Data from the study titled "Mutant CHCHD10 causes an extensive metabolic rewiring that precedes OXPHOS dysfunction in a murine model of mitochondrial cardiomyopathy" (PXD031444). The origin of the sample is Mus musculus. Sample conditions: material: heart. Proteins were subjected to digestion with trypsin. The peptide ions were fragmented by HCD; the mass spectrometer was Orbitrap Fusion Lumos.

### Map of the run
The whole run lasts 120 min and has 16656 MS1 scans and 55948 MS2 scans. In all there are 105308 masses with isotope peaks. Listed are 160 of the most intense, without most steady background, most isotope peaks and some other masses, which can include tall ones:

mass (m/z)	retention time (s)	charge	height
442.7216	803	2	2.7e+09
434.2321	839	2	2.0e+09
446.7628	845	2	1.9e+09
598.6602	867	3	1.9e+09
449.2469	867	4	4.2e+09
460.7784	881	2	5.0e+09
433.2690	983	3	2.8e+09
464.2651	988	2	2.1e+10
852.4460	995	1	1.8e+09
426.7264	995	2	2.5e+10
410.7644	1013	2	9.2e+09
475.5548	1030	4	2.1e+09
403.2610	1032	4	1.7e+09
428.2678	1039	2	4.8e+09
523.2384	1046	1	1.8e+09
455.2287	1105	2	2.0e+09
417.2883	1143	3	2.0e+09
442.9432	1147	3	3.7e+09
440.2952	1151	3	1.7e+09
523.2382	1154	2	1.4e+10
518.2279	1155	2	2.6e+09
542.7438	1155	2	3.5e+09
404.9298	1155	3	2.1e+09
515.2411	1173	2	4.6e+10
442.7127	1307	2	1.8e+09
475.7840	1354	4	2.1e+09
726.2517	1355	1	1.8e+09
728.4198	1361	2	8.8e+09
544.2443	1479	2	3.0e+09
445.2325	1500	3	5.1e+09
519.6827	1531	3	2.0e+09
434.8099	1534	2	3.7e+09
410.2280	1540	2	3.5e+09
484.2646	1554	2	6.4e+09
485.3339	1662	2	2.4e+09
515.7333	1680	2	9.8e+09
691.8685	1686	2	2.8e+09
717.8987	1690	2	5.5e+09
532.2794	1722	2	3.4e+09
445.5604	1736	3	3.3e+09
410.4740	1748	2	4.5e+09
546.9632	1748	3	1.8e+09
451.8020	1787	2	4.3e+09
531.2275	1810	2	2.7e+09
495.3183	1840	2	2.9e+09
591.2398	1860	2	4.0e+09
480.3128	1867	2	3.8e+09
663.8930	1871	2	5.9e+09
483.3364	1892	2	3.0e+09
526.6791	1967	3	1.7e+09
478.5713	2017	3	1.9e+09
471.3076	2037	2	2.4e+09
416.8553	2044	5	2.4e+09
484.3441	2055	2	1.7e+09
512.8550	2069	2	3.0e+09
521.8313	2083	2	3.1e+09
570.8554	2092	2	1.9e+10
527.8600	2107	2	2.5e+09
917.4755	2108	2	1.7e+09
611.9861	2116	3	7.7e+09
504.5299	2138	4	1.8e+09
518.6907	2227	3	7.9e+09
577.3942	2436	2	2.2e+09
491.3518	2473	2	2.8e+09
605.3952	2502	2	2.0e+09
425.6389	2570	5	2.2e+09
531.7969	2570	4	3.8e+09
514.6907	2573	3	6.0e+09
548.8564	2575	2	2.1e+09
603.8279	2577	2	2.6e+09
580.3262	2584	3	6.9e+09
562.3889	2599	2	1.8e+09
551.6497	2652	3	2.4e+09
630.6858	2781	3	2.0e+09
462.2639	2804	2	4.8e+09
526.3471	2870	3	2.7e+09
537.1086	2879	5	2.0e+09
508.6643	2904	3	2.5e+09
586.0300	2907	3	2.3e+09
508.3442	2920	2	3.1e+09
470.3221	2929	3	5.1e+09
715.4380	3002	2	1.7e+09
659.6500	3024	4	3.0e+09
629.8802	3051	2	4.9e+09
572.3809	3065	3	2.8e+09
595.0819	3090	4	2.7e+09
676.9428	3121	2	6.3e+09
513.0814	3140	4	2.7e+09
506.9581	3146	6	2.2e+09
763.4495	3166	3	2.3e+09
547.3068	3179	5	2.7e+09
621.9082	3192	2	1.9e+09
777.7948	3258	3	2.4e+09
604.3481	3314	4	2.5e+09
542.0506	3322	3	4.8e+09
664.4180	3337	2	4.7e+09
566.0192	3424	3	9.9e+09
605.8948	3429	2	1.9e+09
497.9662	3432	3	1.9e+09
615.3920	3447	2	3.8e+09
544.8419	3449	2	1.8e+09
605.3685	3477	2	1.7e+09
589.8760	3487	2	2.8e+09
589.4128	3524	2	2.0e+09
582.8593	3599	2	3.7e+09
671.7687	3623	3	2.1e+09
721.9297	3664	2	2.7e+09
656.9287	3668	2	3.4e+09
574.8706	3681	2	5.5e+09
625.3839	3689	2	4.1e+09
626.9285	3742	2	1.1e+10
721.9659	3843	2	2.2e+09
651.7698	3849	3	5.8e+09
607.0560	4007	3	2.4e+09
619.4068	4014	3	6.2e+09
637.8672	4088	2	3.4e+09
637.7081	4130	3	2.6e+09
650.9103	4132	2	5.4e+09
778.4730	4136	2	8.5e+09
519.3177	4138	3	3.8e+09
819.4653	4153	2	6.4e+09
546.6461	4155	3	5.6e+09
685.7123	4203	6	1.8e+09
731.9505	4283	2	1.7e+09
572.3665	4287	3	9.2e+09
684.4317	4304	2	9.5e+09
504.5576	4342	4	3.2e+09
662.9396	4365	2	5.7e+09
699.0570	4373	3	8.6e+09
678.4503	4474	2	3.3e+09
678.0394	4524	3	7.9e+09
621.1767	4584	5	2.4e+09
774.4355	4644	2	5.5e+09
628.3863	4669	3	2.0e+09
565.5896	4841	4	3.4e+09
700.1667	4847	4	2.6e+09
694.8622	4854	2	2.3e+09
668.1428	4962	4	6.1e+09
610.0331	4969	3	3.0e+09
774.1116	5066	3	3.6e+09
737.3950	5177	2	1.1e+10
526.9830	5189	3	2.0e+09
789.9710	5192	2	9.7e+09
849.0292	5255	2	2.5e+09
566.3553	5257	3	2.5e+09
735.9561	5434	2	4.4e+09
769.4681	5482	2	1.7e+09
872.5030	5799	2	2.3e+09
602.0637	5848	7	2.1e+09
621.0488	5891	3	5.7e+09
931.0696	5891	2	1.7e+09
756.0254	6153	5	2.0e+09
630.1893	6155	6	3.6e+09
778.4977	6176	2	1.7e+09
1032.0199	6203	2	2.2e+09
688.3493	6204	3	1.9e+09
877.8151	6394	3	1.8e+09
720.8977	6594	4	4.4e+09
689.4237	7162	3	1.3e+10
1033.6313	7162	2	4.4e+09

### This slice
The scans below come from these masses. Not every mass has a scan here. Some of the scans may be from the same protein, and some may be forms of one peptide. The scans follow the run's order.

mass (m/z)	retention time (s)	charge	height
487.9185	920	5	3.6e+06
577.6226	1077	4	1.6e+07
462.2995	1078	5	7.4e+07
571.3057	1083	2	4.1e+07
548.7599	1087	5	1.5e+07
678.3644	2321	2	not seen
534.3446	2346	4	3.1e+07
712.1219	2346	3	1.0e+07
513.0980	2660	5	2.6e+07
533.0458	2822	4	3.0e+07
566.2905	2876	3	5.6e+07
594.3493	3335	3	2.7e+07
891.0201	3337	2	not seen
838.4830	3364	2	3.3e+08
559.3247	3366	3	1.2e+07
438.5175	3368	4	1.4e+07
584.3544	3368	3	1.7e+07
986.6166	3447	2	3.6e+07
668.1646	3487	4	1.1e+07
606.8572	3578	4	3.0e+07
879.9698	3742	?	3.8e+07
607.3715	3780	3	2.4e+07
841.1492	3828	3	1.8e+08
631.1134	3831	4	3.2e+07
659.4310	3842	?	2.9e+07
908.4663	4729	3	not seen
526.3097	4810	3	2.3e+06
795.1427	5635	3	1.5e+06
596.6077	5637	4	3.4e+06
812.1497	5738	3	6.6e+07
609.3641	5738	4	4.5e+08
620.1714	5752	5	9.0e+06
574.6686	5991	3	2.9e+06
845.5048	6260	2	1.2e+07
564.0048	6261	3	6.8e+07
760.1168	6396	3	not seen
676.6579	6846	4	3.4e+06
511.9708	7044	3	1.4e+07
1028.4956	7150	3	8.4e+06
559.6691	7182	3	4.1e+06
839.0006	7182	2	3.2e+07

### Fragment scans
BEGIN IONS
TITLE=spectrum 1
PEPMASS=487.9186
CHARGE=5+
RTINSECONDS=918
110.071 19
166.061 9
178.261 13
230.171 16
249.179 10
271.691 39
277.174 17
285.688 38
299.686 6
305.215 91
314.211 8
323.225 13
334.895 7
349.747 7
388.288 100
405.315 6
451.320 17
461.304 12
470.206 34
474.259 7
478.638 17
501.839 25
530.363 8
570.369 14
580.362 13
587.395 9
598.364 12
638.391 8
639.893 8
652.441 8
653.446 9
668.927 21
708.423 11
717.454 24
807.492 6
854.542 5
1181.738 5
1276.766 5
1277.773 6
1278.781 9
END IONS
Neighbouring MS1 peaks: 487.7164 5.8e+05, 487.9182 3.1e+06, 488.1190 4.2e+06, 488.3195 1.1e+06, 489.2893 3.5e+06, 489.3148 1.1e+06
Best candidate: K(tmtpro)HK(tmtpro)PPK(tmtpro)VQEK(tmtpro)
Probability: 90%
Not ruled out: (tmtpro)-KHK(tmtpro)PPK(tmtpro)VQEK(tmtpro) (10%)
Too few site-determining ions to place the modification firmly.
Protein: Alpha-actinin-2 (Actn2, Q9JI91)
Annotation, taking the likeliest candidate:
305.215	whole tag
285.688	b2²⁺
501.839	b3²⁺
717.454	y7²⁺
668.927	y6²⁺
110.071	imm(H)
478.638	y7³⁺
451.320	y1
277.174	b2-NH3²⁺
570.369	b2
580.362	y2
708.423	y3
334.895	b3³⁺
405.315	a1
807.492	y4
854.542	int PPK(tmtpro)VQ

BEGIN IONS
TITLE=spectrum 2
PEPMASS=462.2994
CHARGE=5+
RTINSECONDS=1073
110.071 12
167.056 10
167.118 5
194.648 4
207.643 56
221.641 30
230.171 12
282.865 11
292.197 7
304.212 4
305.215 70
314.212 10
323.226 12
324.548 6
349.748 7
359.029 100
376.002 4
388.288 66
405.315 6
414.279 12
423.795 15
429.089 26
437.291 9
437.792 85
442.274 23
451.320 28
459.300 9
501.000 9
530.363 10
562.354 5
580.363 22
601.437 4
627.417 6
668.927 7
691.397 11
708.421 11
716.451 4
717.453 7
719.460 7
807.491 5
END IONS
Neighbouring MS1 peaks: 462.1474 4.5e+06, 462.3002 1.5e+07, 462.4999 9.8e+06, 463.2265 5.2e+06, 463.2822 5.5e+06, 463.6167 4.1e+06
Against scan 1, this peptide measures about 128.10 Da lighter. Recurring here: that scan's y1, y2, y3, y4, y6²⁺ and y7²⁺. Moved by the same mass, divided by the ion's charge: that scan's b2 to 442.274 (b1 here), b2²⁺ to 221.641 (b1²⁺ here), b3²⁺ to 437.792 (b2²⁺ here), b3³⁺ to 292.197 (b2³⁺ here).
Best candidate: (tmtpro)-HK(tmtpro)PPK(tmtpro)VQEK(tmtpro)
Probability: 99%
Protein: Alpha-actinin-2 (Actn2, Q9JI91) (or a close relative)
Annotation:
437.792	b2²⁺
305.215	whole tag
221.641	b1²⁺
451.320	y1
442.274	b1
580.363	y2
110.071	imm(H)
414.279	a1
691.397	y3-NH3
708.421	y3
501.000	b5³⁺
668.927	y6²⁺
717.453	y7²⁺
292.197	b2³⁺
324.548	b3³⁺
627.417	int K(tmtpro)PP
562.354	y2-H2O
807.491	y4

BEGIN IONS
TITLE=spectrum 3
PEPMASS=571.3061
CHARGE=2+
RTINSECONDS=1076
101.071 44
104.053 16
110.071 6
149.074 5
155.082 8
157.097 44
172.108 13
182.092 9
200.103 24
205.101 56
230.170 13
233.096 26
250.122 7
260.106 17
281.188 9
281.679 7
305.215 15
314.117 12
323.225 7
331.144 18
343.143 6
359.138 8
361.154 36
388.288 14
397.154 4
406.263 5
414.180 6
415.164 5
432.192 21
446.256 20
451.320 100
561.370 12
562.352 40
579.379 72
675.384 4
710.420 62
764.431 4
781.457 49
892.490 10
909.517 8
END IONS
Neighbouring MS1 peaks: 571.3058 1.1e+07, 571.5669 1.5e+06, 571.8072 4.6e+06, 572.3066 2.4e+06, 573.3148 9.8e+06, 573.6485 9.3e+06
Best candidate: TMQAMQK(tmtpro)
Probability: 99%
Protein: Alpha-actinin-2 (Actn2, Q9JI91)
Annotation:
451.320	y1
579.379	y2
710.420	y3
205.101	a2
781.457	y4
101.071	imm(Q)
562.352	y2-NH3
361.154	b3
233.096	b2
200.103	int QA
432.192	b4
331.144	int MQA
260.106	int MQ
104.053	imm(M)
305.215	whole tag
172.108	int QA-CO
561.370	y2-H2O
892.490	y5-NH3
909.517	y5
414.180	b4-H2O
343.143	b3-H2O
415.164	b4-NH3
764.431	y4-NH3

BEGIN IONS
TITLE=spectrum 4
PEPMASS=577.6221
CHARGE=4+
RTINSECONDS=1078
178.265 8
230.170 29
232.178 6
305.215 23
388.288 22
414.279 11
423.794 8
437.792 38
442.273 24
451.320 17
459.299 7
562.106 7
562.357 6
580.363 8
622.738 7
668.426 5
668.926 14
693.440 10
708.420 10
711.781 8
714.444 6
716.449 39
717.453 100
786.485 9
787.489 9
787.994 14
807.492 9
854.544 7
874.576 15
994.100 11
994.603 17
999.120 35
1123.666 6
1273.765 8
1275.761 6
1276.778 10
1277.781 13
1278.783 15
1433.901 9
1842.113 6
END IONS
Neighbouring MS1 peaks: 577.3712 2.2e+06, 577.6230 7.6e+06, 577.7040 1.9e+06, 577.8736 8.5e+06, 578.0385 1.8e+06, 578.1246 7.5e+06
The same neutral mass as scan 2, at another charge and at about the same time. Shared peaks include that scan's b1, b2²⁺, y1, y2, y3, y4, y6²⁺ and y7²⁺.
Best candidate: (tmtpro)-HK(tmtpro)PPK(tmtpro)VQEK(tmtpro)
Probability: 99%
Protein: Alpha-actinin-2 (Actn2, Q9JI91) (or a close relative)
Annotation:
717.453	y7²⁺
437.792	b2²⁺
442.273	b1
305.215	whole tag
451.320	y1
874.576	b2
668.926	y6²⁺
414.279	a1
708.420	y3
1433.901	y7
807.492	y4
580.363	y2
854.544	int PPK(tmtpro)VQ
622.738	y8³⁺
562.357	y2-H2O

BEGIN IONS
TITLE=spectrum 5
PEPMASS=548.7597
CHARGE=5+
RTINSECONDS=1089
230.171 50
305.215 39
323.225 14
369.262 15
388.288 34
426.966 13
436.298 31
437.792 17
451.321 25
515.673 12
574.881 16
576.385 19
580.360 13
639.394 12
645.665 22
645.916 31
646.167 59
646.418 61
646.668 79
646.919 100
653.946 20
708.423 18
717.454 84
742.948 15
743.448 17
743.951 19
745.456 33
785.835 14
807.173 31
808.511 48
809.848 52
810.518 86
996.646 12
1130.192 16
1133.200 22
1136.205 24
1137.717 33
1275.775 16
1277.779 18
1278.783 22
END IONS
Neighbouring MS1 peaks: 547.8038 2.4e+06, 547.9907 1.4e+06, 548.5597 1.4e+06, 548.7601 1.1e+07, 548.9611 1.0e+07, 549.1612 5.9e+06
Compared with scan 1, this peptide measures about 304.21 Da heavier. Recurring here: scan 1's y1, y2, y3 and y7²⁺. Moved by the same mass, divided by the ion's charge: that scan's b2²⁺ to 437.792, b3²⁺ to 653.946, b3³⁺ to 436.298.
Best candidate: (tmtpro)-K(tmtpro)HK(tmtpro)PPK(tmtpro)VQEK(tmtpro)
Probability: 99%
Protein: Alpha-actinin-2 (Actn2, Q9JI91)
Annotation:
717.454	y7²⁺
305.215	whole tag
436.298	b3³⁺
451.321	y1
653.946	b3²⁺
708.423	y3
437.792	b2²⁺
369.262	b1²⁺
580.360	y2

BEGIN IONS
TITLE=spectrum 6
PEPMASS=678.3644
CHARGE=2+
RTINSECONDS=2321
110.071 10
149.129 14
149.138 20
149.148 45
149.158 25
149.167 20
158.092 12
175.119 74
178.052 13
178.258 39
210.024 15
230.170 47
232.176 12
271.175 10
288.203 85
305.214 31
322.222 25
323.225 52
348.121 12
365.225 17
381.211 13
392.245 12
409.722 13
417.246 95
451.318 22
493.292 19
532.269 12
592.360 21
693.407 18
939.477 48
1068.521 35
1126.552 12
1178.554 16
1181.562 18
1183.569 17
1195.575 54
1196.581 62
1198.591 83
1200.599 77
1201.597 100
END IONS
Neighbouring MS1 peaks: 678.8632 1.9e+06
Best candidate: (tmtpro)-STVTMDELR
Probability: 99%
Protein: Alpha-actinin-2 (Actn2, Q9JI91)
Annotation:
417.246	y3
288.203	y2
175.119	y1
939.477	b6
1068.521	b7
305.214	whole tag
592.360	b3
493.292	b2
693.407	b4
158.092	y1-NH3
392.245	b1
532.269	y4
348.121	int TMD
271.175	y2-NH3

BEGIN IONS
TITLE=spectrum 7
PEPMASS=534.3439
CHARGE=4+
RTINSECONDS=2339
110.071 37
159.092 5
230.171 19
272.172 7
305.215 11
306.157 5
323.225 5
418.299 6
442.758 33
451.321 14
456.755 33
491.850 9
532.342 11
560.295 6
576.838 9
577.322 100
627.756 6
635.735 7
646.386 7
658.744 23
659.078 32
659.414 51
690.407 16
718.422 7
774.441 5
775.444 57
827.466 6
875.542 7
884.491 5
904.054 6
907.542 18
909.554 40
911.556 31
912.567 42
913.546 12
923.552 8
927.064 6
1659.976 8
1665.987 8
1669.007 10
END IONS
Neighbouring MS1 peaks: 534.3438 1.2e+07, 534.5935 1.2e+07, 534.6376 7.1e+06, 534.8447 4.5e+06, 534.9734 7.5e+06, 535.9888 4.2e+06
Best candidate: (tmtpro)-NK(tmtpro)WDK(tmtpro)VK(tmtpro)
Probability: 90%
Protein: Alpha-actinin-2 (Actn2, Q9JI91)
Annotation:
451.321	y1
305.215	whole tag
576.838	b4²⁺
491.850	y3²⁺
159.092	imm(W)

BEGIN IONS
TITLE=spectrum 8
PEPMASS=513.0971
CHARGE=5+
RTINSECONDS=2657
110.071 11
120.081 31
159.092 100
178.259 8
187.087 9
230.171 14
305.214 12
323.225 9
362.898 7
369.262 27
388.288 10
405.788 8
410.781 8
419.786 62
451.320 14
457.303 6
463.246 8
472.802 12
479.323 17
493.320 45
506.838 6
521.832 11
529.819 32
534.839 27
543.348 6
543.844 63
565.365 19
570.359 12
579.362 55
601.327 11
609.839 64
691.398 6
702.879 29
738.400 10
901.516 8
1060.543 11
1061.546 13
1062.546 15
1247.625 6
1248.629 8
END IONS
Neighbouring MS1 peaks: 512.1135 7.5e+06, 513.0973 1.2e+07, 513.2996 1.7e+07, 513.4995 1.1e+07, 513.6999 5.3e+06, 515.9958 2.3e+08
Best candidate: (tmtpro)-K(tmtpro)TFTAWC(cam)NSHLRK(tmtpro)
Probability: 99%
Protein: Alpha-actinin-2 (Actn2, Q9JI91) (or a close relative)
Annotation:
159.092	imm(W)
609.839	y7²⁺
543.844	b4²⁺
419.786	b2²⁺
579.362	b5²⁺
493.320	b3²⁺
529.819	y6²⁺
120.081	imm(F)
702.879	y8²⁺
369.262	b1²⁺
534.839	b4-H2O²⁺
451.320	y1
472.802	y5²⁺
305.214	whole tag
570.359	b5-H2O²⁺
110.071	imm(H)
601.327	y7-NH3²⁺
738.400	y9²⁺
410.781	b2-H2O²⁺

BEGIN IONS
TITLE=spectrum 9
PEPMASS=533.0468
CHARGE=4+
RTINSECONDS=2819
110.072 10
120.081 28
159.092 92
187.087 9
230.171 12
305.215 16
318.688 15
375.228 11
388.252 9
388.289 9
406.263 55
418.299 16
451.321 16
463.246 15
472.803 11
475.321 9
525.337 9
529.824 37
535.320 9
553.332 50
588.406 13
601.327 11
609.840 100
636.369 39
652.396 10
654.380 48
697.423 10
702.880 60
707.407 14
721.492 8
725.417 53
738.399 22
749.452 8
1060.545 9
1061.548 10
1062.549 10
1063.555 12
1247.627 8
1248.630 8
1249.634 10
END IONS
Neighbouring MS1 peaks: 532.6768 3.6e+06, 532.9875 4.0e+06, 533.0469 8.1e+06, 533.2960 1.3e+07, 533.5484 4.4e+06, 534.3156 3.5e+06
Relative to scan 8, the neutral mass is about 432.29 Da lighter. The peaks in common include scan 8's y1, y5²⁺, y6²⁺, y7²⁺, y8²⁺ and y9²⁺.
Best candidate: (tmtpro)-TFTAWC(cam)NSHLRK(tmtpro)
Probability: 99%
Protein: Alpha-actinin-2 (Actn2, Q9JI91) (or a close relative)
Annotation:
609.840	y7²⁺
159.092	imm(W)
702.880	y8²⁺
406.263	b1
725.417	b4
553.332	b2
654.380	b3
636.369	b3-H2O
529.824	y6²⁺
120.081	imm(F)
738.399	y9²⁺
305.215	whole tag
451.321	y1
707.407	b4-H2O
601.327	y7-NH3²⁺
472.803	y5²⁺
110.072	imm(H)
697.423	a4
535.320	b2-H2O
525.337	a2

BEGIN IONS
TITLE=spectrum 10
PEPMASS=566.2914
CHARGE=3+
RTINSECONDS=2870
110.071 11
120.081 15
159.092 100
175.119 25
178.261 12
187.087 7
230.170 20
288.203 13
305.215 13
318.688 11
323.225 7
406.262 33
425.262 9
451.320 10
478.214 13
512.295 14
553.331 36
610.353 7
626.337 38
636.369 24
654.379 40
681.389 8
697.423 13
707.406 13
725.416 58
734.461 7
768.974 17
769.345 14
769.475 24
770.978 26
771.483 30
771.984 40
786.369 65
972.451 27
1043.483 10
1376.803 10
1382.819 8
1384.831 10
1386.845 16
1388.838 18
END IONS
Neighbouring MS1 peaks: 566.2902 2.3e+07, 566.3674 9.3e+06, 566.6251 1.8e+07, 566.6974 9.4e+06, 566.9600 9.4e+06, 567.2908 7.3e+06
Relative to scan 9, the neutral mass is about 432.31 Da lighter. Shared peaks include scan 9's b1, b2, b3 and b4.
Best candidate: (tmtpro)-TFTAWC(cam)NSHLR
Probability: 99%
Protein: Alpha-actinin-2 (Actn2, Q9JI91) (or a close relative)
Annotation:
159.092	imm(W)
786.369	y6
725.416	b4
654.379	b3
626.337	y5
553.331	b2
406.262	b1
972.451	y7
175.119	y1
636.369	b3-H2O
120.081	imm(F)
512.295	y4
769.345	y6-NH3
288.203	y2
707.406	b4-H2O
697.423	a4
305.215	whole tag
478.214	y7-NH3²⁺
110.071	imm(H)
1043.483	y8
425.262	y3

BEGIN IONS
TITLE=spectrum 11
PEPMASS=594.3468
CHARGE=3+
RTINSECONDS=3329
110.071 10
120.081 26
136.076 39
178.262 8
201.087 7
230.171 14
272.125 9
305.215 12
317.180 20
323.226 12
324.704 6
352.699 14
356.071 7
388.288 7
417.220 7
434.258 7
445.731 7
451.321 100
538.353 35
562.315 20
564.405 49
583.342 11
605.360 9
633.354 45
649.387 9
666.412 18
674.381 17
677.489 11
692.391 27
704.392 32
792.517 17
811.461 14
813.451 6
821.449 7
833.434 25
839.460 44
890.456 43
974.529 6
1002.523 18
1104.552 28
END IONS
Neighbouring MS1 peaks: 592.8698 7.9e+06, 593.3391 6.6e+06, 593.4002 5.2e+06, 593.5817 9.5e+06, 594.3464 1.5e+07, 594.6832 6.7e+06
Best candidate: (tmtpro)-EQAAEGVDLIK(tmtpro)
Probability: 99%
Protein: Small ribosomal subunit protein mS22 (Mrps22, Q9CXW2)
Annotation:
451.321	y1
564.405	y2
633.354	b3
890.456	b6
704.392	b4
1104.552	b8
833.434	b5
562.315	b2
792.517	y4
305.215	whole tag
677.489	y3
272.125	int AAE
605.360	a3
434.258	b1
201.087	int AE

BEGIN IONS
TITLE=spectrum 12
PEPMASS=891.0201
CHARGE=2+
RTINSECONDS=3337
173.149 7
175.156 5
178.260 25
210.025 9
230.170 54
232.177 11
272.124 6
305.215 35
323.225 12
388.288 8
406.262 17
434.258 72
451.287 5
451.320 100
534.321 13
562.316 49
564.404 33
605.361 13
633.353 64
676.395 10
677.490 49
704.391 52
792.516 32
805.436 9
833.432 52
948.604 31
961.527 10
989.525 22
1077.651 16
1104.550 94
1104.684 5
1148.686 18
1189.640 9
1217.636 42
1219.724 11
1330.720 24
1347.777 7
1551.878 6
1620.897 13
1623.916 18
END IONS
The same neutral mass as scan 11, in a different charge state and at about the same time. The peaks in common include scan 11's b3, b4, b5, b8, y1, y2, y3 and y4.
Best candidate: (tmtpro)-EQAAEGVDLIK(tmtpro)
Probability: 99%
Protein: Small ribosomal subunit protein mS22 (Mrps22, Q9CXW2)
Annotation:
451.320	y1
1104.550	b8
434.258	b1
633.353	b3
704.391	b4
833.432	b5
677.490	y3
562.316	b2
1217.636	b9
305.215	whole tag
564.404	y2
792.516	y4
948.604	y6
1330.720	b10
989.525	b7
1148.686	y8
406.262	a1
1077.651	y7
605.361	a3
534.321	a2
1219.724	y9
676.395	a4
961.527	a7
1189.640	a9
805.436	a5
1347.777	y10
272.124	int AAE

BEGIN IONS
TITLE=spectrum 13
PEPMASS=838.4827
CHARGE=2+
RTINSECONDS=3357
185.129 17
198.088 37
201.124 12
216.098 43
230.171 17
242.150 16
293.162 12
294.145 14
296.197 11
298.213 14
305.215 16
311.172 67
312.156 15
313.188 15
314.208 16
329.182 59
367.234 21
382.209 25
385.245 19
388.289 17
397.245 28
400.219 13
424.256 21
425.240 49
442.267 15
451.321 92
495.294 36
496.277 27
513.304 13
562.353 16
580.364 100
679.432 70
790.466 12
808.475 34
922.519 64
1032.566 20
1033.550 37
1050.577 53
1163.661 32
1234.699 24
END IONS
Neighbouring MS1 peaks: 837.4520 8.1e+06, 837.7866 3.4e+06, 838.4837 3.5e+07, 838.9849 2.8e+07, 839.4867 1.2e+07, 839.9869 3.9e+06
Best candidate: QSILAIQNEVEK(tmtpro)
Probability: 99%
Protein: Alpha-actinin-2 (Actn2, Q9JI91)
Annotation:
580.364	y2
451.321	y1
679.432	y3
311.172	b3-H2O
922.519	y5
329.182	b3
1050.577	y6
425.240	b4-NH3
216.098	b2
198.088	b2-H2O
1033.550	y6-NH3
495.294	b5-H2O
808.475	y4
1163.661	y7
496.277	b5-NH3
1234.699	y8
424.256	b4-H2O
1032.566	y6-H2O
385.245	int SILA
185.129	int LA
314.208	int SIL
562.353	y2-H2O
242.150	int IQ
305.215	whole tag
442.267	b4
313.188	int AIQ
312.156	b3-NH3
298.213	int ILA
513.304	b5
790.466	y4-H2O
201.124	int SI
296.197	int SIL-H2O

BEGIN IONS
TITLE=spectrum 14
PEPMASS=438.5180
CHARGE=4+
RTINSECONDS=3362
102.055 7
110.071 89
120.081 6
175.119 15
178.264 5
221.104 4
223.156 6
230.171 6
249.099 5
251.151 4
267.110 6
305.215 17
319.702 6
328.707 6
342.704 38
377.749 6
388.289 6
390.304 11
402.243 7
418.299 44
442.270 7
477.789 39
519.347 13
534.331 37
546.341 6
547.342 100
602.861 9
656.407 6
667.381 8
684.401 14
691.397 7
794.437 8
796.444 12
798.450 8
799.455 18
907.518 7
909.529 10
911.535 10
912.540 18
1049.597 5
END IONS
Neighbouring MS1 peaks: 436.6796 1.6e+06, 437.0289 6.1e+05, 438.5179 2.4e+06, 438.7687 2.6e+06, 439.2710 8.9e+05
Best candidate: (tmtpro)-LEHLAEK(tmtpro)FR
Probability: 99%
Protein: Alpha-actinin-2 (Actn2, Q9JI91)
Annotation:
547.342	b2
110.071	imm(H)
418.299	b1
477.789	y5²⁺
342.704	b3²⁺
534.331	y6²⁺
305.215	whole tag
175.119	y1
684.401	b3
519.347	a2
390.304	a1
602.861	y7²⁺
667.381	y8²⁺
402.243	y7³⁺
442.270	y4²⁺
102.055	imm(E)
223.156	int HL-CO
377.749	y3²⁺
267.110	int EH
120.081	imm(F)
656.407	a3
249.099	int EH-H2O
251.151	int HL

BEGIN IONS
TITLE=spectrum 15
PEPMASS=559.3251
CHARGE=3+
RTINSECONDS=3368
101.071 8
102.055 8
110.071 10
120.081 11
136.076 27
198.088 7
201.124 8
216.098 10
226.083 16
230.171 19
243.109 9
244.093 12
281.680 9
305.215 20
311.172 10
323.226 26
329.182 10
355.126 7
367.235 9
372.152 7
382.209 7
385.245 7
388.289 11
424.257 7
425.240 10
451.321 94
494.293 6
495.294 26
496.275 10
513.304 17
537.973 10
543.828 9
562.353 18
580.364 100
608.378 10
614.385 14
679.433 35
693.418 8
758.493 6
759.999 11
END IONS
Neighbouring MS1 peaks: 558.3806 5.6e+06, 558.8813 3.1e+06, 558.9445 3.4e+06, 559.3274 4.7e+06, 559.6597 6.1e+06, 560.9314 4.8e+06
The same neutral mass as scan 13, in a different charge state and at about the same time. Shared peaks include scan 13's b2, b3, b5, y1, y2 and y3.
Best candidate: QSILAIQNEVEK(tmtpro)
Probability: 99%
Protein: Alpha-actinin-2 (Actn2, Q9JI91)
Annotation:
580.364	y2
451.321	y1
679.433	y3
495.294	b5-H2O
305.215	whole tag
562.353	y2-H2O
513.304	b5
226.083	int NE-H2O
244.093	int NE
425.240	b4-NH3
311.172	b3-H2O
216.098	b2
496.275	b5-NH3
608.378	b6-H2O
329.182	b3
243.109	int QN
281.680	y2-H2O²⁺
102.055	imm(E)
101.071	a1
201.124	int SI
198.088	b2-H2O
372.152	int QNE
385.245	int SILA
424.257	b4-H2O

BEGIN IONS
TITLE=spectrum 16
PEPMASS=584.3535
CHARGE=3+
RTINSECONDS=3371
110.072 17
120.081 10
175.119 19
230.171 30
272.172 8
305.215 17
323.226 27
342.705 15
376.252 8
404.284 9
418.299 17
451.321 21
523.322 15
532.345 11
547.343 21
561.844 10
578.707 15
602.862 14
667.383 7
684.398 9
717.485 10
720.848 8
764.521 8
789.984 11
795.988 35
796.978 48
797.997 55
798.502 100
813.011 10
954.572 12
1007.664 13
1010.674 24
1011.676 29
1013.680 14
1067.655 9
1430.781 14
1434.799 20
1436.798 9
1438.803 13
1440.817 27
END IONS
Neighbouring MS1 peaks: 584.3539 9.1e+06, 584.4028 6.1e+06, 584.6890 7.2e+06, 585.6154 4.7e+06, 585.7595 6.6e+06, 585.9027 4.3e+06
Same neutral mass as scan 14, at another charge and at about the same time. Recurring here: scan 14's b1, b2, b3, b3²⁺, y1, y7²⁺ and y8²⁺.
Best candidate: (tmtpro)-LEHLAEK(tmtpro)FR
Probability: 99%
Protein: Alpha-actinin-2 (Actn2, Q9JI91)
Annotation:
547.343	b2
175.119	y1
110.072	imm(H)
305.215	whole tag
418.299	b1
342.705	b3²⁺
602.862	y7²⁺
954.572	y5
120.081	imm(F)
684.398	b3
1067.655	y6
667.383	y8²⁺

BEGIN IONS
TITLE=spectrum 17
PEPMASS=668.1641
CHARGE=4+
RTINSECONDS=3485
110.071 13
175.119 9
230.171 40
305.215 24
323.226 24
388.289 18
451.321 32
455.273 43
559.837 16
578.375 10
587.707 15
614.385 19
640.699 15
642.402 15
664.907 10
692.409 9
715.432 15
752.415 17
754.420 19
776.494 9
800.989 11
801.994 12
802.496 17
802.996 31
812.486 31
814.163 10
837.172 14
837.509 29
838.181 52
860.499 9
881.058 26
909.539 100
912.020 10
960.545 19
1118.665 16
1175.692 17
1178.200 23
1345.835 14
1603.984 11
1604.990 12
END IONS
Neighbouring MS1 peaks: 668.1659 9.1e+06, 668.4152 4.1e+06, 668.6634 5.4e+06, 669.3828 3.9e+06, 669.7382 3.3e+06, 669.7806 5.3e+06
Best candidate: (tmtpro)-TFRPAIQPLK(tmtpro)PPTYK(tmtpro)
Probability: 99%
Protein: Small ribosomal subunit protein mS22 (Mrps22, Q9CXW2)
Annotation:
909.539	y5
455.273	y5²⁺
451.321	y1
812.486	y4
881.058	b10²⁺
305.215	whole tag
614.385	y2
1118.665	b7
559.837	b7²⁺
587.707	b10³⁺
715.432	y3
664.907	b9²⁺
776.494	y8²⁺
860.499	b5-NH3
692.409	b3-NH3

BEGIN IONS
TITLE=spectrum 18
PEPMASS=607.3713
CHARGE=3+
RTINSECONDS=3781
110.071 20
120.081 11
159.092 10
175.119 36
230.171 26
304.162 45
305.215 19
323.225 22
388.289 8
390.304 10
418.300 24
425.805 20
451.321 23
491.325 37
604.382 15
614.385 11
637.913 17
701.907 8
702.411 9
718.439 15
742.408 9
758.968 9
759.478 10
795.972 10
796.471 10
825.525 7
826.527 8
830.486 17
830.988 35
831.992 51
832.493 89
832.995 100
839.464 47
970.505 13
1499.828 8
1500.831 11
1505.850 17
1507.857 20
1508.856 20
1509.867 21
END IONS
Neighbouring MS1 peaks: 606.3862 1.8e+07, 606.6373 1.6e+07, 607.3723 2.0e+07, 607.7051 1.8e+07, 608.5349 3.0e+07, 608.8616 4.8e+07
Best candidate: (tmtpro)-LK(tmtpro)MPPVLEER
Probability: 99%
Protein: Small ribosomal subunit protein mS22 (Mrps22, Q9CXW2)
Annotation:
839.464	y7
304.162	y2
491.325	b3²⁺
175.119	y1
418.300	b1
425.805	b2²⁺
305.215	whole tag
637.913	b6²⁺
970.505	y8
390.304	a1
742.408	y6
702.411	y9²⁺+i
701.907	y9²⁺

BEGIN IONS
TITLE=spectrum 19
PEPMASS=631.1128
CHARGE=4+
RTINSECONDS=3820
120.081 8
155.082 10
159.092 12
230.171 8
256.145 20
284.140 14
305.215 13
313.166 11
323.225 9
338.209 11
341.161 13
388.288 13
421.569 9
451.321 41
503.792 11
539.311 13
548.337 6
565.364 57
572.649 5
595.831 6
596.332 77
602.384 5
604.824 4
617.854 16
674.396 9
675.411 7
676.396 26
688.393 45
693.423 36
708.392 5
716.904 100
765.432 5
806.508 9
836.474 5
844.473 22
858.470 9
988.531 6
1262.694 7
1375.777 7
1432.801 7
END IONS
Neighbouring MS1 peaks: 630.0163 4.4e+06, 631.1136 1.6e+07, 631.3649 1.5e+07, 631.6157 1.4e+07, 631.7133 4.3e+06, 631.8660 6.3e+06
Best candidate: (tmtpro)-RQFAAQANAIGPWIQNK(tmtpro)
Probability: 99%
Protein: Alpha-actinin-2 (Actn2, Q9JI91)
Annotation:
716.904	b11²⁺
596.332	b8²⁺
565.364	y2
688.393	b10²⁺
451.321	y1
693.423	y3
676.396	y3-NH3
256.145	int PW-CO
284.140	int PW
305.215	whole tag
341.161	int GPW
539.311	b7²⁺
159.092	imm(W)
503.792	b6²⁺
155.082	int GP
806.508	y4
858.470	b13²⁺
120.081	imm(F)
1432.801	b11
675.411	y3-H2O
1262.694	b9
1375.777	b10
548.337	y2-NH3
708.392	b11-NH3²⁺
765.432	b12²⁺

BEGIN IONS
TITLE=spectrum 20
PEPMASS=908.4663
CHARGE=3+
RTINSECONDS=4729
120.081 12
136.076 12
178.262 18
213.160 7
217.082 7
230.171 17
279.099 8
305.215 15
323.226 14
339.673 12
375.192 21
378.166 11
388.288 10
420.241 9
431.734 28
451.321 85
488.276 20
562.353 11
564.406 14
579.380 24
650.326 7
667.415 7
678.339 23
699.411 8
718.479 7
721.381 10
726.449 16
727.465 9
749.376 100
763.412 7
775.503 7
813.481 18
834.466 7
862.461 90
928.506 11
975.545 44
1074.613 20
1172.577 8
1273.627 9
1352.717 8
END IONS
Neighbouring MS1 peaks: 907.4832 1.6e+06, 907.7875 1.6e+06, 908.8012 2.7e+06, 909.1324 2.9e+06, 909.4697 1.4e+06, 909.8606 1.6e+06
Best candidate: HADVLNLC(cam)VAQFEPDSAEYIK(tmtpro)
Probability: 85%
Protein: Small ribosomal subunit protein mS22 (Mrps22, Q9CXW2)
Annotation:
451.321	y1
305.215	whole tag
564.406	y2
120.081	imm(F)
136.076	imm(Y)
727.465	y3
650.326	b6
763.412	b7

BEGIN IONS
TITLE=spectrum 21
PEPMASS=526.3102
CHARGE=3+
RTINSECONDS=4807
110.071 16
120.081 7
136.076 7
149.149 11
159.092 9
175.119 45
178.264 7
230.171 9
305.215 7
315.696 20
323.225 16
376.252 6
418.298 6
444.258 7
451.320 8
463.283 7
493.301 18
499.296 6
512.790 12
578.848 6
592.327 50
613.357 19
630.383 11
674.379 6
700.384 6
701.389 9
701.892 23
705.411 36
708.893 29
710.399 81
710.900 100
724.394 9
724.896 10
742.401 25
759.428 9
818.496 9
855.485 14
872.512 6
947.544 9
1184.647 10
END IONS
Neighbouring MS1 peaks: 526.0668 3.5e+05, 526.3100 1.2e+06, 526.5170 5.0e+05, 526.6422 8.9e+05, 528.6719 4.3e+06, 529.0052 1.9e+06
Best candidate: (tmtpro)-ASELLEWIRR
Probability: 99%
Protein: Alpha-actinin-2 (Actn2, Q9JI91) (or a close relative)
Annotation:
592.327	b3
175.119	y1
705.411	b4
742.401	y5-NH3
315.696	y4²⁺
613.357	y4-NH3
493.301	y7²⁺
855.485	y6-NH3
630.383	y4
1184.647	y9-NH3
159.092	imm(W)
818.496	b5
947.544	b6
759.428	y5
463.283	b2
305.215	whole tag
376.252	b1
872.512	y6

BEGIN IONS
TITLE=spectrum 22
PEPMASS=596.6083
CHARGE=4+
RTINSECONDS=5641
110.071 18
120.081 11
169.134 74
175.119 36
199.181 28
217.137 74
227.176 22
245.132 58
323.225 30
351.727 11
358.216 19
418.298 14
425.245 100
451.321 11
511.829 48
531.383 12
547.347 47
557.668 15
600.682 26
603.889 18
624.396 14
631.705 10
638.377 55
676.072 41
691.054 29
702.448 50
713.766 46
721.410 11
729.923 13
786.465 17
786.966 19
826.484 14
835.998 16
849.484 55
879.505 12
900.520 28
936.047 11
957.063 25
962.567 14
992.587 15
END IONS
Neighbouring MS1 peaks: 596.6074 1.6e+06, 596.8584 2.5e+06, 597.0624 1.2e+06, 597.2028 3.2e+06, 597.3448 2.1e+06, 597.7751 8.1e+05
Best candidate: LMLLLEVISGERLPK(tmtpro)PDR
Probability: 90%
Protein: Alpha-actinin-2 (Actn2, Q9JI91)
Annotation:
217.137	a2
245.132	b2
638.377	y14³⁺
713.766	y16³⁺
676.072	y15³⁺
175.119	y1
199.181	int LL-CO
900.520	y13²⁺
600.682	y13³⁺
957.063	y14²⁺
227.176	int LL
358.216	b3
786.966	y11²⁺+i
786.465	y11²⁺
835.998	y12²⁺
557.668	y12³⁺
729.923	y10²⁺
721.410	y10-NH3²⁺

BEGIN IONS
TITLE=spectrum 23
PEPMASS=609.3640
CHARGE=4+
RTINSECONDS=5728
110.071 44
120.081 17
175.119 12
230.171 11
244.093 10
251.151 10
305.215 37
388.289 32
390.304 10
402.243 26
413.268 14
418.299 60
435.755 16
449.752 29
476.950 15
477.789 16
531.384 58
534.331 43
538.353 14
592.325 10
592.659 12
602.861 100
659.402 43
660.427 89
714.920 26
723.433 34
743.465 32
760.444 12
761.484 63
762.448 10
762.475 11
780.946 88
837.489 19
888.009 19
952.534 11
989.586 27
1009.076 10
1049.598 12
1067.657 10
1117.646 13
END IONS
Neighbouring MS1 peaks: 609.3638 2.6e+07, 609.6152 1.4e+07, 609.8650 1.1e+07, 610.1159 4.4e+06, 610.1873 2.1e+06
Best candidate: (tmtpro)-LLETIDQLHLEFAK(tmtpro)R
Probability: 99%
Protein: Alpha-actinin-2 (Actn2, Q9JI91)
Annotation:
602.861	y7²⁺
660.427	b3
780.946	y10²⁺
418.299	b1
531.384	b2
110.071	imm(H)
659.402	y8²⁺
534.331	y6²⁺
305.215	whole tag
723.433	y9²⁺
743.465	b4-H2O
989.586	b6
402.243	y7³⁺
714.920	y9-NH3²⁺
837.489	y11²⁺
888.009	y12²⁺
120.081	imm(F)
477.789	y5²⁺
413.268	y4²⁺
1117.646	b7
175.119	y1
952.534	y13²⁺
1009.076	y14²⁺
1067.657	y6
390.304	a1
251.151	int LH
244.093	int DQ

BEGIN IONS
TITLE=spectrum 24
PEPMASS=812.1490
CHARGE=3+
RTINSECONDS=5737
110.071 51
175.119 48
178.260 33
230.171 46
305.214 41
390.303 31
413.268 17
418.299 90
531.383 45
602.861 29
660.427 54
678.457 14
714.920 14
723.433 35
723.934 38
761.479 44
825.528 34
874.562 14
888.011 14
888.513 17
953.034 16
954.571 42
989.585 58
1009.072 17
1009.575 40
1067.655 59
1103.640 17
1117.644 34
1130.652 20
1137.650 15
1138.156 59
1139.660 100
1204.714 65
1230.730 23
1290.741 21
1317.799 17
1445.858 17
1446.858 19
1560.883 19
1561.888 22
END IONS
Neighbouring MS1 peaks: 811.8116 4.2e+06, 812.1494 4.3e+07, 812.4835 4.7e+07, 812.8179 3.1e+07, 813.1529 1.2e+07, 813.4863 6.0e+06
The same neutral mass as scan 23, in a different charge state and at about the same time. Recurring here: that scan's b7, y1, y4²⁺, y6, y7²⁺, y9²⁺, y12²⁺ and y14²⁺.
Best candidate: (tmtpro)-LLETIDQLHLEFAK(tmtpro)R
Probability: 99%
Protein: Alpha-actinin-2 (Actn2, Q9JI91)
Annotation:
418.299	b1
1204.714	y7
1067.655	y6
989.585	b6
660.427	b3
110.071	imm(H)
175.119	y1
531.383	b2
761.479	b4
954.571	y5
305.214	whole tag
1009.575	y14²⁺+i
723.934	y9²⁺+i
723.433	y9²⁺
825.528	y4
1117.644	b7
390.303	a1
602.861	y7²⁺
1230.730	b8
1561.888	y10+i
1446.858	y9+i
1560.883	y10
888.513	y12²⁺+i
1445.858	y9
1009.072	y14²⁺
1317.799	y8
413.268	y4²⁺
714.920	y9-NH3²⁺
888.011	y12²⁺
874.562	b5
678.457	y3

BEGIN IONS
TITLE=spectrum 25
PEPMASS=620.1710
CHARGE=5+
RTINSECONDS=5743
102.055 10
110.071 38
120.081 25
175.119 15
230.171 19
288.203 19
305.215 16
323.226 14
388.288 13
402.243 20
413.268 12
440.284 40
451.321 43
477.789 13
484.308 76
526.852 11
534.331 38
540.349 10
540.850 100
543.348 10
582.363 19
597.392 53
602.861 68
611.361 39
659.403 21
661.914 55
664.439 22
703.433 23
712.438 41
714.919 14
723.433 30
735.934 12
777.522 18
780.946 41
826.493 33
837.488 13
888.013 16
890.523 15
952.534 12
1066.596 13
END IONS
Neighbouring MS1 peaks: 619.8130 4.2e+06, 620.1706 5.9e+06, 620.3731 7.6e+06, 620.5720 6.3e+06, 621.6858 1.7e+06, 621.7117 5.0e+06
Compared with scan 23, this peptide measures about 662.39 Da heavier. Recurring here: scan 23's y7²⁺, y7³⁺, y8²⁺, y9²⁺, y10²⁺, y11²⁺, y12²⁺ and y13²⁺.
Best candidate: (tmtpro)-TEK(tmtpro)LLETIDQLHLEFAK(tmtpro)R
Probability: 99%
Protein: Alpha-actinin-2 (Actn2, Q9JI91)
Annotation:
540.850	b4²⁺
484.308	b3²⁺
602.861	y7²⁺
661.914	b6²⁺
597.392	b5²⁺
780.946	y10²⁺
712.438	b7²⁺
534.331	y6²⁺
110.071	imm(H)
826.493	b9²⁺
723.433	y9²⁺
120.081	imm(F)
703.433	b7-H2O²⁺
659.403	y8²⁺
402.243	y7³⁺
888.013	y12²⁺
305.215	whole tag
890.523	b10²⁺
175.119	y1
714.919	y9-NH3²⁺
477.789	y5²⁺
837.488	y11²⁺
952.534	y13²⁺
413.268	y4²⁺
102.055	imm(E)

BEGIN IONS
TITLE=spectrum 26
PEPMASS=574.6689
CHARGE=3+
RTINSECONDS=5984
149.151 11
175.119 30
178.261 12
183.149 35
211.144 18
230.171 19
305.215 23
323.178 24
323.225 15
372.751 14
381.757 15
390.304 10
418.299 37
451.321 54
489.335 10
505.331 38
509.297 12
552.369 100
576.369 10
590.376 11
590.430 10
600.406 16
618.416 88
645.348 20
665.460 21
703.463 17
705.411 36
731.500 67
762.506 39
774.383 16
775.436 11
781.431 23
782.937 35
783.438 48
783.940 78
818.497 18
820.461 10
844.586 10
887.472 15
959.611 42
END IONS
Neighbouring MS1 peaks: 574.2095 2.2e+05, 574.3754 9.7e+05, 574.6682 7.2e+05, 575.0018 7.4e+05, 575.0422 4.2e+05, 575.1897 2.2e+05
Best candidate: (tmtpro)-LASELLEW(diox)IRR
Probability: 85%
Protein: Alpha-actinin-2 (Actn2, Q9JI91) (or a close relative)
Annotation:
418.299	b1
705.411	b4
175.119	y1
323.178	y4-NH3²⁺
305.215	whole tag
645.348	y4-NH3
818.497	b5
774.383	y5-NH3
887.472	y6-NH3
509.297	y7²⁺
390.304	a1
489.335	b2
576.369	b3

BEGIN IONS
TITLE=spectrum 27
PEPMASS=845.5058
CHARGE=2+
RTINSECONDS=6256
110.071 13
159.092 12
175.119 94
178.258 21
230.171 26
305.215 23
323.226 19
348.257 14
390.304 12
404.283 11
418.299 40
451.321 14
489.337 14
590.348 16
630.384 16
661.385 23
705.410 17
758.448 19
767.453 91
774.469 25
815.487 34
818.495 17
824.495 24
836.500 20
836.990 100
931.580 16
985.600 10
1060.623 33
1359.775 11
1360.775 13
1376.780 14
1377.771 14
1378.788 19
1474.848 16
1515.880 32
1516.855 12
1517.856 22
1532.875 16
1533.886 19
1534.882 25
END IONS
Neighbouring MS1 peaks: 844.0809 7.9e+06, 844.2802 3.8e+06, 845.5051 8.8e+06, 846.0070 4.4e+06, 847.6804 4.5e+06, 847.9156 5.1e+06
Against scan 26, the neutral mass is about 31.99 Da lighter. Recurring here: that scan's b1, b2, b4, b5 and y1.
Best candidate: (tmtpro)-LASELLEWIRR
Probability: 99%
Protein: Alpha-actinin-2 (Actn2, Q9JI91) (or a close relative)
Annotation:
836.990	parent-NH3²⁺
175.119	y1
418.299	b1
1060.623	b7
1515.880	b10
305.215	whole tag
836.500	parent-H2O²⁺
758.448	b10²⁺
818.495	b5
705.410	b4
630.384	y4
931.580	b6
489.337	b2
1360.775	b9+i
390.304	a1
159.092	imm(W)
1359.775	b9
985.600	y7

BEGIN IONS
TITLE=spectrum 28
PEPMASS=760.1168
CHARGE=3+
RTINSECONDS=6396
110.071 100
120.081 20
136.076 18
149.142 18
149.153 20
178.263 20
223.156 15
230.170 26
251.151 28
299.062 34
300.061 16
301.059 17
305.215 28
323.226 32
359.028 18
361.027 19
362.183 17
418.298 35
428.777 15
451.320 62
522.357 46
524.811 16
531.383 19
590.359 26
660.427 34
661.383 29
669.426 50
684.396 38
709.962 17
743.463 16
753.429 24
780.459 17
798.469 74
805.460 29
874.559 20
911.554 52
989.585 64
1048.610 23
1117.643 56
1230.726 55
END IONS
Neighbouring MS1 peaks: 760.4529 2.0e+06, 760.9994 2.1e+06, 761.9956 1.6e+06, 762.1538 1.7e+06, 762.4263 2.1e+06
Against scan 24, this peptide measures about 156.10 Da lighter. The peaks in common include that scan's b1, b2, b3, b5, b6, b7 and b8. Shifted by that mass: that scan's y3 to 522.357 (y2 here), y4 to 669.426 (y3 here), y5 to 798.469 (y4 here), y6 to 911.554 (y5 here), y7 to 1048.610 (y6 here).
Best candidate: (tmtpro)-LLETIDQLHLEFAK(tmtpro)
Probability: 99%
Protein: Alpha-actinin-2 (Actn2, Q9JI91)
Annotation:
110.071	imm(H)
798.469	y4
989.585	b6
451.320	y1
1117.643	b7
1230.726	b8
911.554	y5
669.426	y3
522.357	y2
684.396	b9²⁺
418.298	b1
660.427	b3
805.460	b11²⁺
305.215	whole tag
251.151	int LH
1048.610	y6
120.081	imm(F)
874.559	b5
531.383	b2
780.459	y4-H2O
524.811	y6²⁺
743.463	b4-H2O
223.156	int LH-CO

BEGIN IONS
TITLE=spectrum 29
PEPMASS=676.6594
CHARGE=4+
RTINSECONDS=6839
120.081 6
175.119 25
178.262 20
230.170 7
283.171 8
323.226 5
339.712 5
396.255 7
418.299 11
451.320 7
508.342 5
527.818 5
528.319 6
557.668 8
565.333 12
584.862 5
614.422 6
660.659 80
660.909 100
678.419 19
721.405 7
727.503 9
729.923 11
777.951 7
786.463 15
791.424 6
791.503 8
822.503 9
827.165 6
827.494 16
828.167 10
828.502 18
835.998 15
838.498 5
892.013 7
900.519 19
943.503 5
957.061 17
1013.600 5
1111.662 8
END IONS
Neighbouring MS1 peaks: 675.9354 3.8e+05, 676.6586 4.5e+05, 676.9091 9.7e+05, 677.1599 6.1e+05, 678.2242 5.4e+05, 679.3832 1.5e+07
Compared with scan 22, the neutral mass is about 320.20 Da heavier. Shared peaks include that scan's y1, y10²⁺, y11²⁺, y12²⁺, y12³⁺, y13²⁺ and y14²⁺. Shifted by that mass: scan 22's b2 to 565.333, b3 to 678.419.
Best candidate: (tmtpro)-LM(ox)LLLEVISGERLPK(tmtpro)PDR
Probability: 85%
Not ruled out: (tmtpro)-LM(ox)LLLEVISGERLPRPDK(tmtpro) (15%)
Different peptides fit this precursor.
Protein: Alpha-actinin-2 (Actn2, Q9JI91)
Annotation, taking the likeliest candidate:
660.909	parent-CH4SO⁴⁺+i
660.659	parent-CH4SO⁴⁺
175.119	y1
678.419	b3
900.519	y13²⁺
957.061	y14²⁺
786.463	y11²⁺
835.998	y12²⁺
565.333	b2
418.299	b1
729.923	y10²⁺
727.503	b4-CH4SO
557.668	y12³⁺
791.503	b4
777.951	y11-NH3²⁺
721.405	y10-NH3²⁺
892.013	y13-NH3²⁺
614.422	b3-CH4SO
1013.600	y15²⁺
584.862	y7-NH3²⁺

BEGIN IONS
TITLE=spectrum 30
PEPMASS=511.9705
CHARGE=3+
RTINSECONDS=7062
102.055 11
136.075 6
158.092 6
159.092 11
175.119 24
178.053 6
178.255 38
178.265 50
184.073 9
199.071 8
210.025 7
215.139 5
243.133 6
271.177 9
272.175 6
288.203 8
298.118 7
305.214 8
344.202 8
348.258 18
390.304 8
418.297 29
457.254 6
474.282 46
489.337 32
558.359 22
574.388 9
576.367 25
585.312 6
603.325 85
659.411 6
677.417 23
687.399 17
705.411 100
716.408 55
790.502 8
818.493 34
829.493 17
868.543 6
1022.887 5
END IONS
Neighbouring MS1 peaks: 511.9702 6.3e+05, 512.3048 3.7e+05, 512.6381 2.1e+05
Compared with scan 27, this peptide measures about 156.11 Da lighter. Recurring here: scan 27's b1, b2, b4, b5 and y1. Moved by the same mass: that scan's y4 to 474.282 (y3 here), y7 to 829.493 (y6 here).
Best candidate: (tmtpro)-LASELLEWIR
Probability: 99%
Protein: Alpha-actinin-2 (Actn2, Q9JI91) (or a close relative)
Annotation:
705.411	b4
603.325	y4
716.408	y5
474.282	y3
818.493	b5
489.337	b2
418.297	b1
576.367	b3
175.119	y1
677.417	a4
558.359	b3-H2O
829.493	y6
687.399	b4-H2O
102.055	imm(E)
159.092	imm(W)
271.177	y2-NH3
288.203	y2
790.502	a5
305.214	whole tag
390.304	a1
457.254	y3-NH3
585.312	y4-H2O
158.092	y1-NH3
243.133	int EL
215.139	int EL-CO

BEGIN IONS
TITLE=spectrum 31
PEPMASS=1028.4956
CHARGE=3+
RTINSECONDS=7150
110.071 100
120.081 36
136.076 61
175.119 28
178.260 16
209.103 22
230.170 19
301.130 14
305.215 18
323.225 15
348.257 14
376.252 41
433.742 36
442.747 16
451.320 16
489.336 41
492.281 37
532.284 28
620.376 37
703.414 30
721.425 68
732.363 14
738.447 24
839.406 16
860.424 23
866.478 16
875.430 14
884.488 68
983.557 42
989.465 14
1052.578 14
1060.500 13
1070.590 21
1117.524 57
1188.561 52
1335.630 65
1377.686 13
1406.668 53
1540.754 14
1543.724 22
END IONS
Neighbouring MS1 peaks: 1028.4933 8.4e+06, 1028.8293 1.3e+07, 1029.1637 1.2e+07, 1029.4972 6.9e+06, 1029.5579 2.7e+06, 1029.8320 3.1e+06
Best candidate: (tmtpro)-AIMTYVSC(cam)FYHAFAGAEQAETAANR
Probability: 99%
Protein: Alpha-actinin-2 (Actn2, Q9JI91) (or a close relative)
Annotation:
110.071	imm(H)
721.425	b4
884.488	b5
1335.630	y13
136.076	imm(Y)
1117.524	y11
1406.668	y14
1188.561	y12
983.557	b6
376.252	b1
489.336	b2
620.376	b3
120.081	imm(F)
703.414	b4-H2O
175.119	y1
532.284	y5
860.424	y8
1543.724	y15
209.103	int HA
1070.590	b7
305.215	whole tag
839.406	b11²⁺
866.478	b5-H2O
348.257	a1
989.465	y9
1052.578	b7-H2O
1540.754	b10
732.363	y7
301.130	int YH
1060.500	y10
1377.686	b9

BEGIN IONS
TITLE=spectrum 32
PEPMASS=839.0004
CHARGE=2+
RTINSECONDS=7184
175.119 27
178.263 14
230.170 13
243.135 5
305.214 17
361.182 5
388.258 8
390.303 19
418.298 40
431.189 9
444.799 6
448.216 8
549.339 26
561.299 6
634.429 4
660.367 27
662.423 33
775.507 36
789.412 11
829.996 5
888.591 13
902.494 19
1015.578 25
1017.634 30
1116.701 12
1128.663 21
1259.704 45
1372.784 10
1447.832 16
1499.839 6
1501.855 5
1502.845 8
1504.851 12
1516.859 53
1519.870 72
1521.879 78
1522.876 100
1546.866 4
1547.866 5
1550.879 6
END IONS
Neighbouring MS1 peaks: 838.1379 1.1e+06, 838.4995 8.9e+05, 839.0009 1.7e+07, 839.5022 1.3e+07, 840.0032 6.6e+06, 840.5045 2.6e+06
Best candidate: (tmtpro)-LMLLLEVISGER
Probability: 99%
Protein: Alpha-actinin-2 (Actn2, Q9JI91) (or a close relative)
Annotation:
1259.704	y11
418.298	b1
775.507	b4
662.423	b3
1017.634	b6
660.367	y6
175.119	y1
549.339	b2
1015.578	y9
1128.663	y10
902.494	y8
390.303	a1
305.214	whole tag
888.591	b5
1116.701	b7
789.412	y7
431.189	y4-NH3
448.216	y4
561.299	y5
829.996	parent-H2O²⁺
243.135	int LE
361.182	y3
634.429	a3

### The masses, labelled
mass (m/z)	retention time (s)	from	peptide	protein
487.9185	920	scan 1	K(tmtpro)HK(tmtpro)PPK(tmtpro)VQEK(tmtpro) (site uncertain)	Actn2
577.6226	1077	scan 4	(tmtpro)-HK(tmtpro)PPK(tmtpro)VQEK(tmtpro)	Actn2 (or a close relative)
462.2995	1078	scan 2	(tmtpro)-HK(tmtpro)PPK(tmtpro)VQEK(tmtpro)	Actn2 (or a close relative)
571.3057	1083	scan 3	TMQAMQK(tmtpro)	Actn2
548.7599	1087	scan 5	(tmtpro)-K(tmtpro)HK(tmtpro)PPK(tmtpro)VQEK(tmtpro)	Actn2
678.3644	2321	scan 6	(tmtpro)-STVTMDELR	Actn2
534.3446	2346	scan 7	(tmtpro)-NK(tmtpro)WDK(tmtpro)VK(tmtpro)	Actn2
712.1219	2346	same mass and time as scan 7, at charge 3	(tmtpro)-NK(tmtpro)WDK(tmtpro)VK(tmtpro)	Actn2
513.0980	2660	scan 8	(tmtpro)-K(tmtpro)TFTAWC(cam)NSHLRK(tmtpro)	Actn2 (or a close relative)
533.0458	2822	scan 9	(tmtpro)-TFTAWC(cam)NSHLRK(tmtpro)	Actn2 (or a close relative)
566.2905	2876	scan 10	(tmtpro)-TFTAWC(cam)NSHLR	Actn2 (or a close relative)
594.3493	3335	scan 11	(tmtpro)-EQAAEGVDLIK(tmtpro)	Mrps22
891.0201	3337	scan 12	(tmtpro)-EQAAEGVDLIK(tmtpro)	Mrps22
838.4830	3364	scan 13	QSILAIQNEVEK(tmtpro)	Actn2
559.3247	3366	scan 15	QSILAIQNEVEK(tmtpro)	Actn2
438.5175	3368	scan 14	(tmtpro)-LEHLAEK(tmtpro)FR	Actn2
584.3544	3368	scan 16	(tmtpro)-LEHLAEK(tmtpro)FR	Actn2
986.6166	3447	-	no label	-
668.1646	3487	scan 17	(tmtpro)-TFRPAIQPLK(tmtpro)PPTYK(tmtpro)	Mrps22
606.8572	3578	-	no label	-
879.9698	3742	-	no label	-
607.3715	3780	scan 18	(tmtpro)-LK(tmtpro)MPPVLEER	Mrps22
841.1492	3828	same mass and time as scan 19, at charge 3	(tmtpro)-RQFAAQANAIGPWIQNK(tmtpro)	Actn2
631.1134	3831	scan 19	(tmtpro)-RQFAAQANAIGPWIQNK(tmtpro)	Actn2
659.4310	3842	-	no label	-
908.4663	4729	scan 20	HADVLNLC(cam)VAQFEPDSAEYIK(tmtpro)	Mrps22
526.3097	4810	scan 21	(tmtpro)-ASELLEWIRR	Actn2 (or a close relative)
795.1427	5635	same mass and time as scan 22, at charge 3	LMLLLEVISGERLPK(tmtpro)PDR	Actn2
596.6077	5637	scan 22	LMLLLEVISGERLPK(tmtpro)PDR	Actn2
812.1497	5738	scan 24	(tmtpro)-LLETIDQLHLEFAK(tmtpro)R	Actn2
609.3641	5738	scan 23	(tmtpro)-LLETIDQLHLEFAK(tmtpro)R	Actn2
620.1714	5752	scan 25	(tmtpro)-TEK(tmtpro)LLETIDQLHLEFAK(tmtpro)R	Actn2
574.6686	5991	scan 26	(tmtpro)-LASELLEW(diox)IRR	Actn2 (or a close relative)
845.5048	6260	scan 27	(tmtpro)-LASELLEWIRR	Actn2 (or a close relative)
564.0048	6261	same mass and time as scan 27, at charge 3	(tmtpro)-LASELLEWIRR	Actn2 (or a close relative)
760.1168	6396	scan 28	(tmtpro)-LLETIDQLHLEFAK(tmtpro)	Actn2
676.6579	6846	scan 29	(tmtpro)-LM(ox)LLLEVISGERLPK(tmtpro)PDR	Actn2
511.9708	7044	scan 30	(tmtpro)-LASELLEWIR	Actn2 (or a close relative)
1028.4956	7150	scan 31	(tmtpro)-AIMTYVSC(cam)FYHAFAGAEQAETAANR	Actn2 (or a close relative)
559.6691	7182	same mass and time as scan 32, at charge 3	(tmtpro)-LMLLLEVISGER	Actn2 (or a close relative)
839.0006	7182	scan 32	(tmtpro)-LMLLLEVISGER	Actn2 (or a close relative)

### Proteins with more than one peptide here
- Scans 1, 2, 3, 4, 5, 6, 7, 8, 9, 10, 13, 14, 15, 16, 19, 21, 22, 23, 24, 25, 26, 27, 28, 29, 30, 31 and 32: 20 peptides of Alpha-actinin-2 (Actn2, Q9JI91). These scans cover residues 42-54, 72-89, 244-268, 289-299, 312-318, 329-338, 399-407, 507-524, 573-584, 600-615 and 640-656 of its 894 residues. 9 of the peptides could also come from a close relative.
- Scans 11, 12, 17, 18 and 20: 4 peptides of Small ribosomal subunit protein mS22 (Mrps22, Q9CXW2). These scans cover residues 89-103, 125-134, 223-243 and 318-328 of its 359 residues.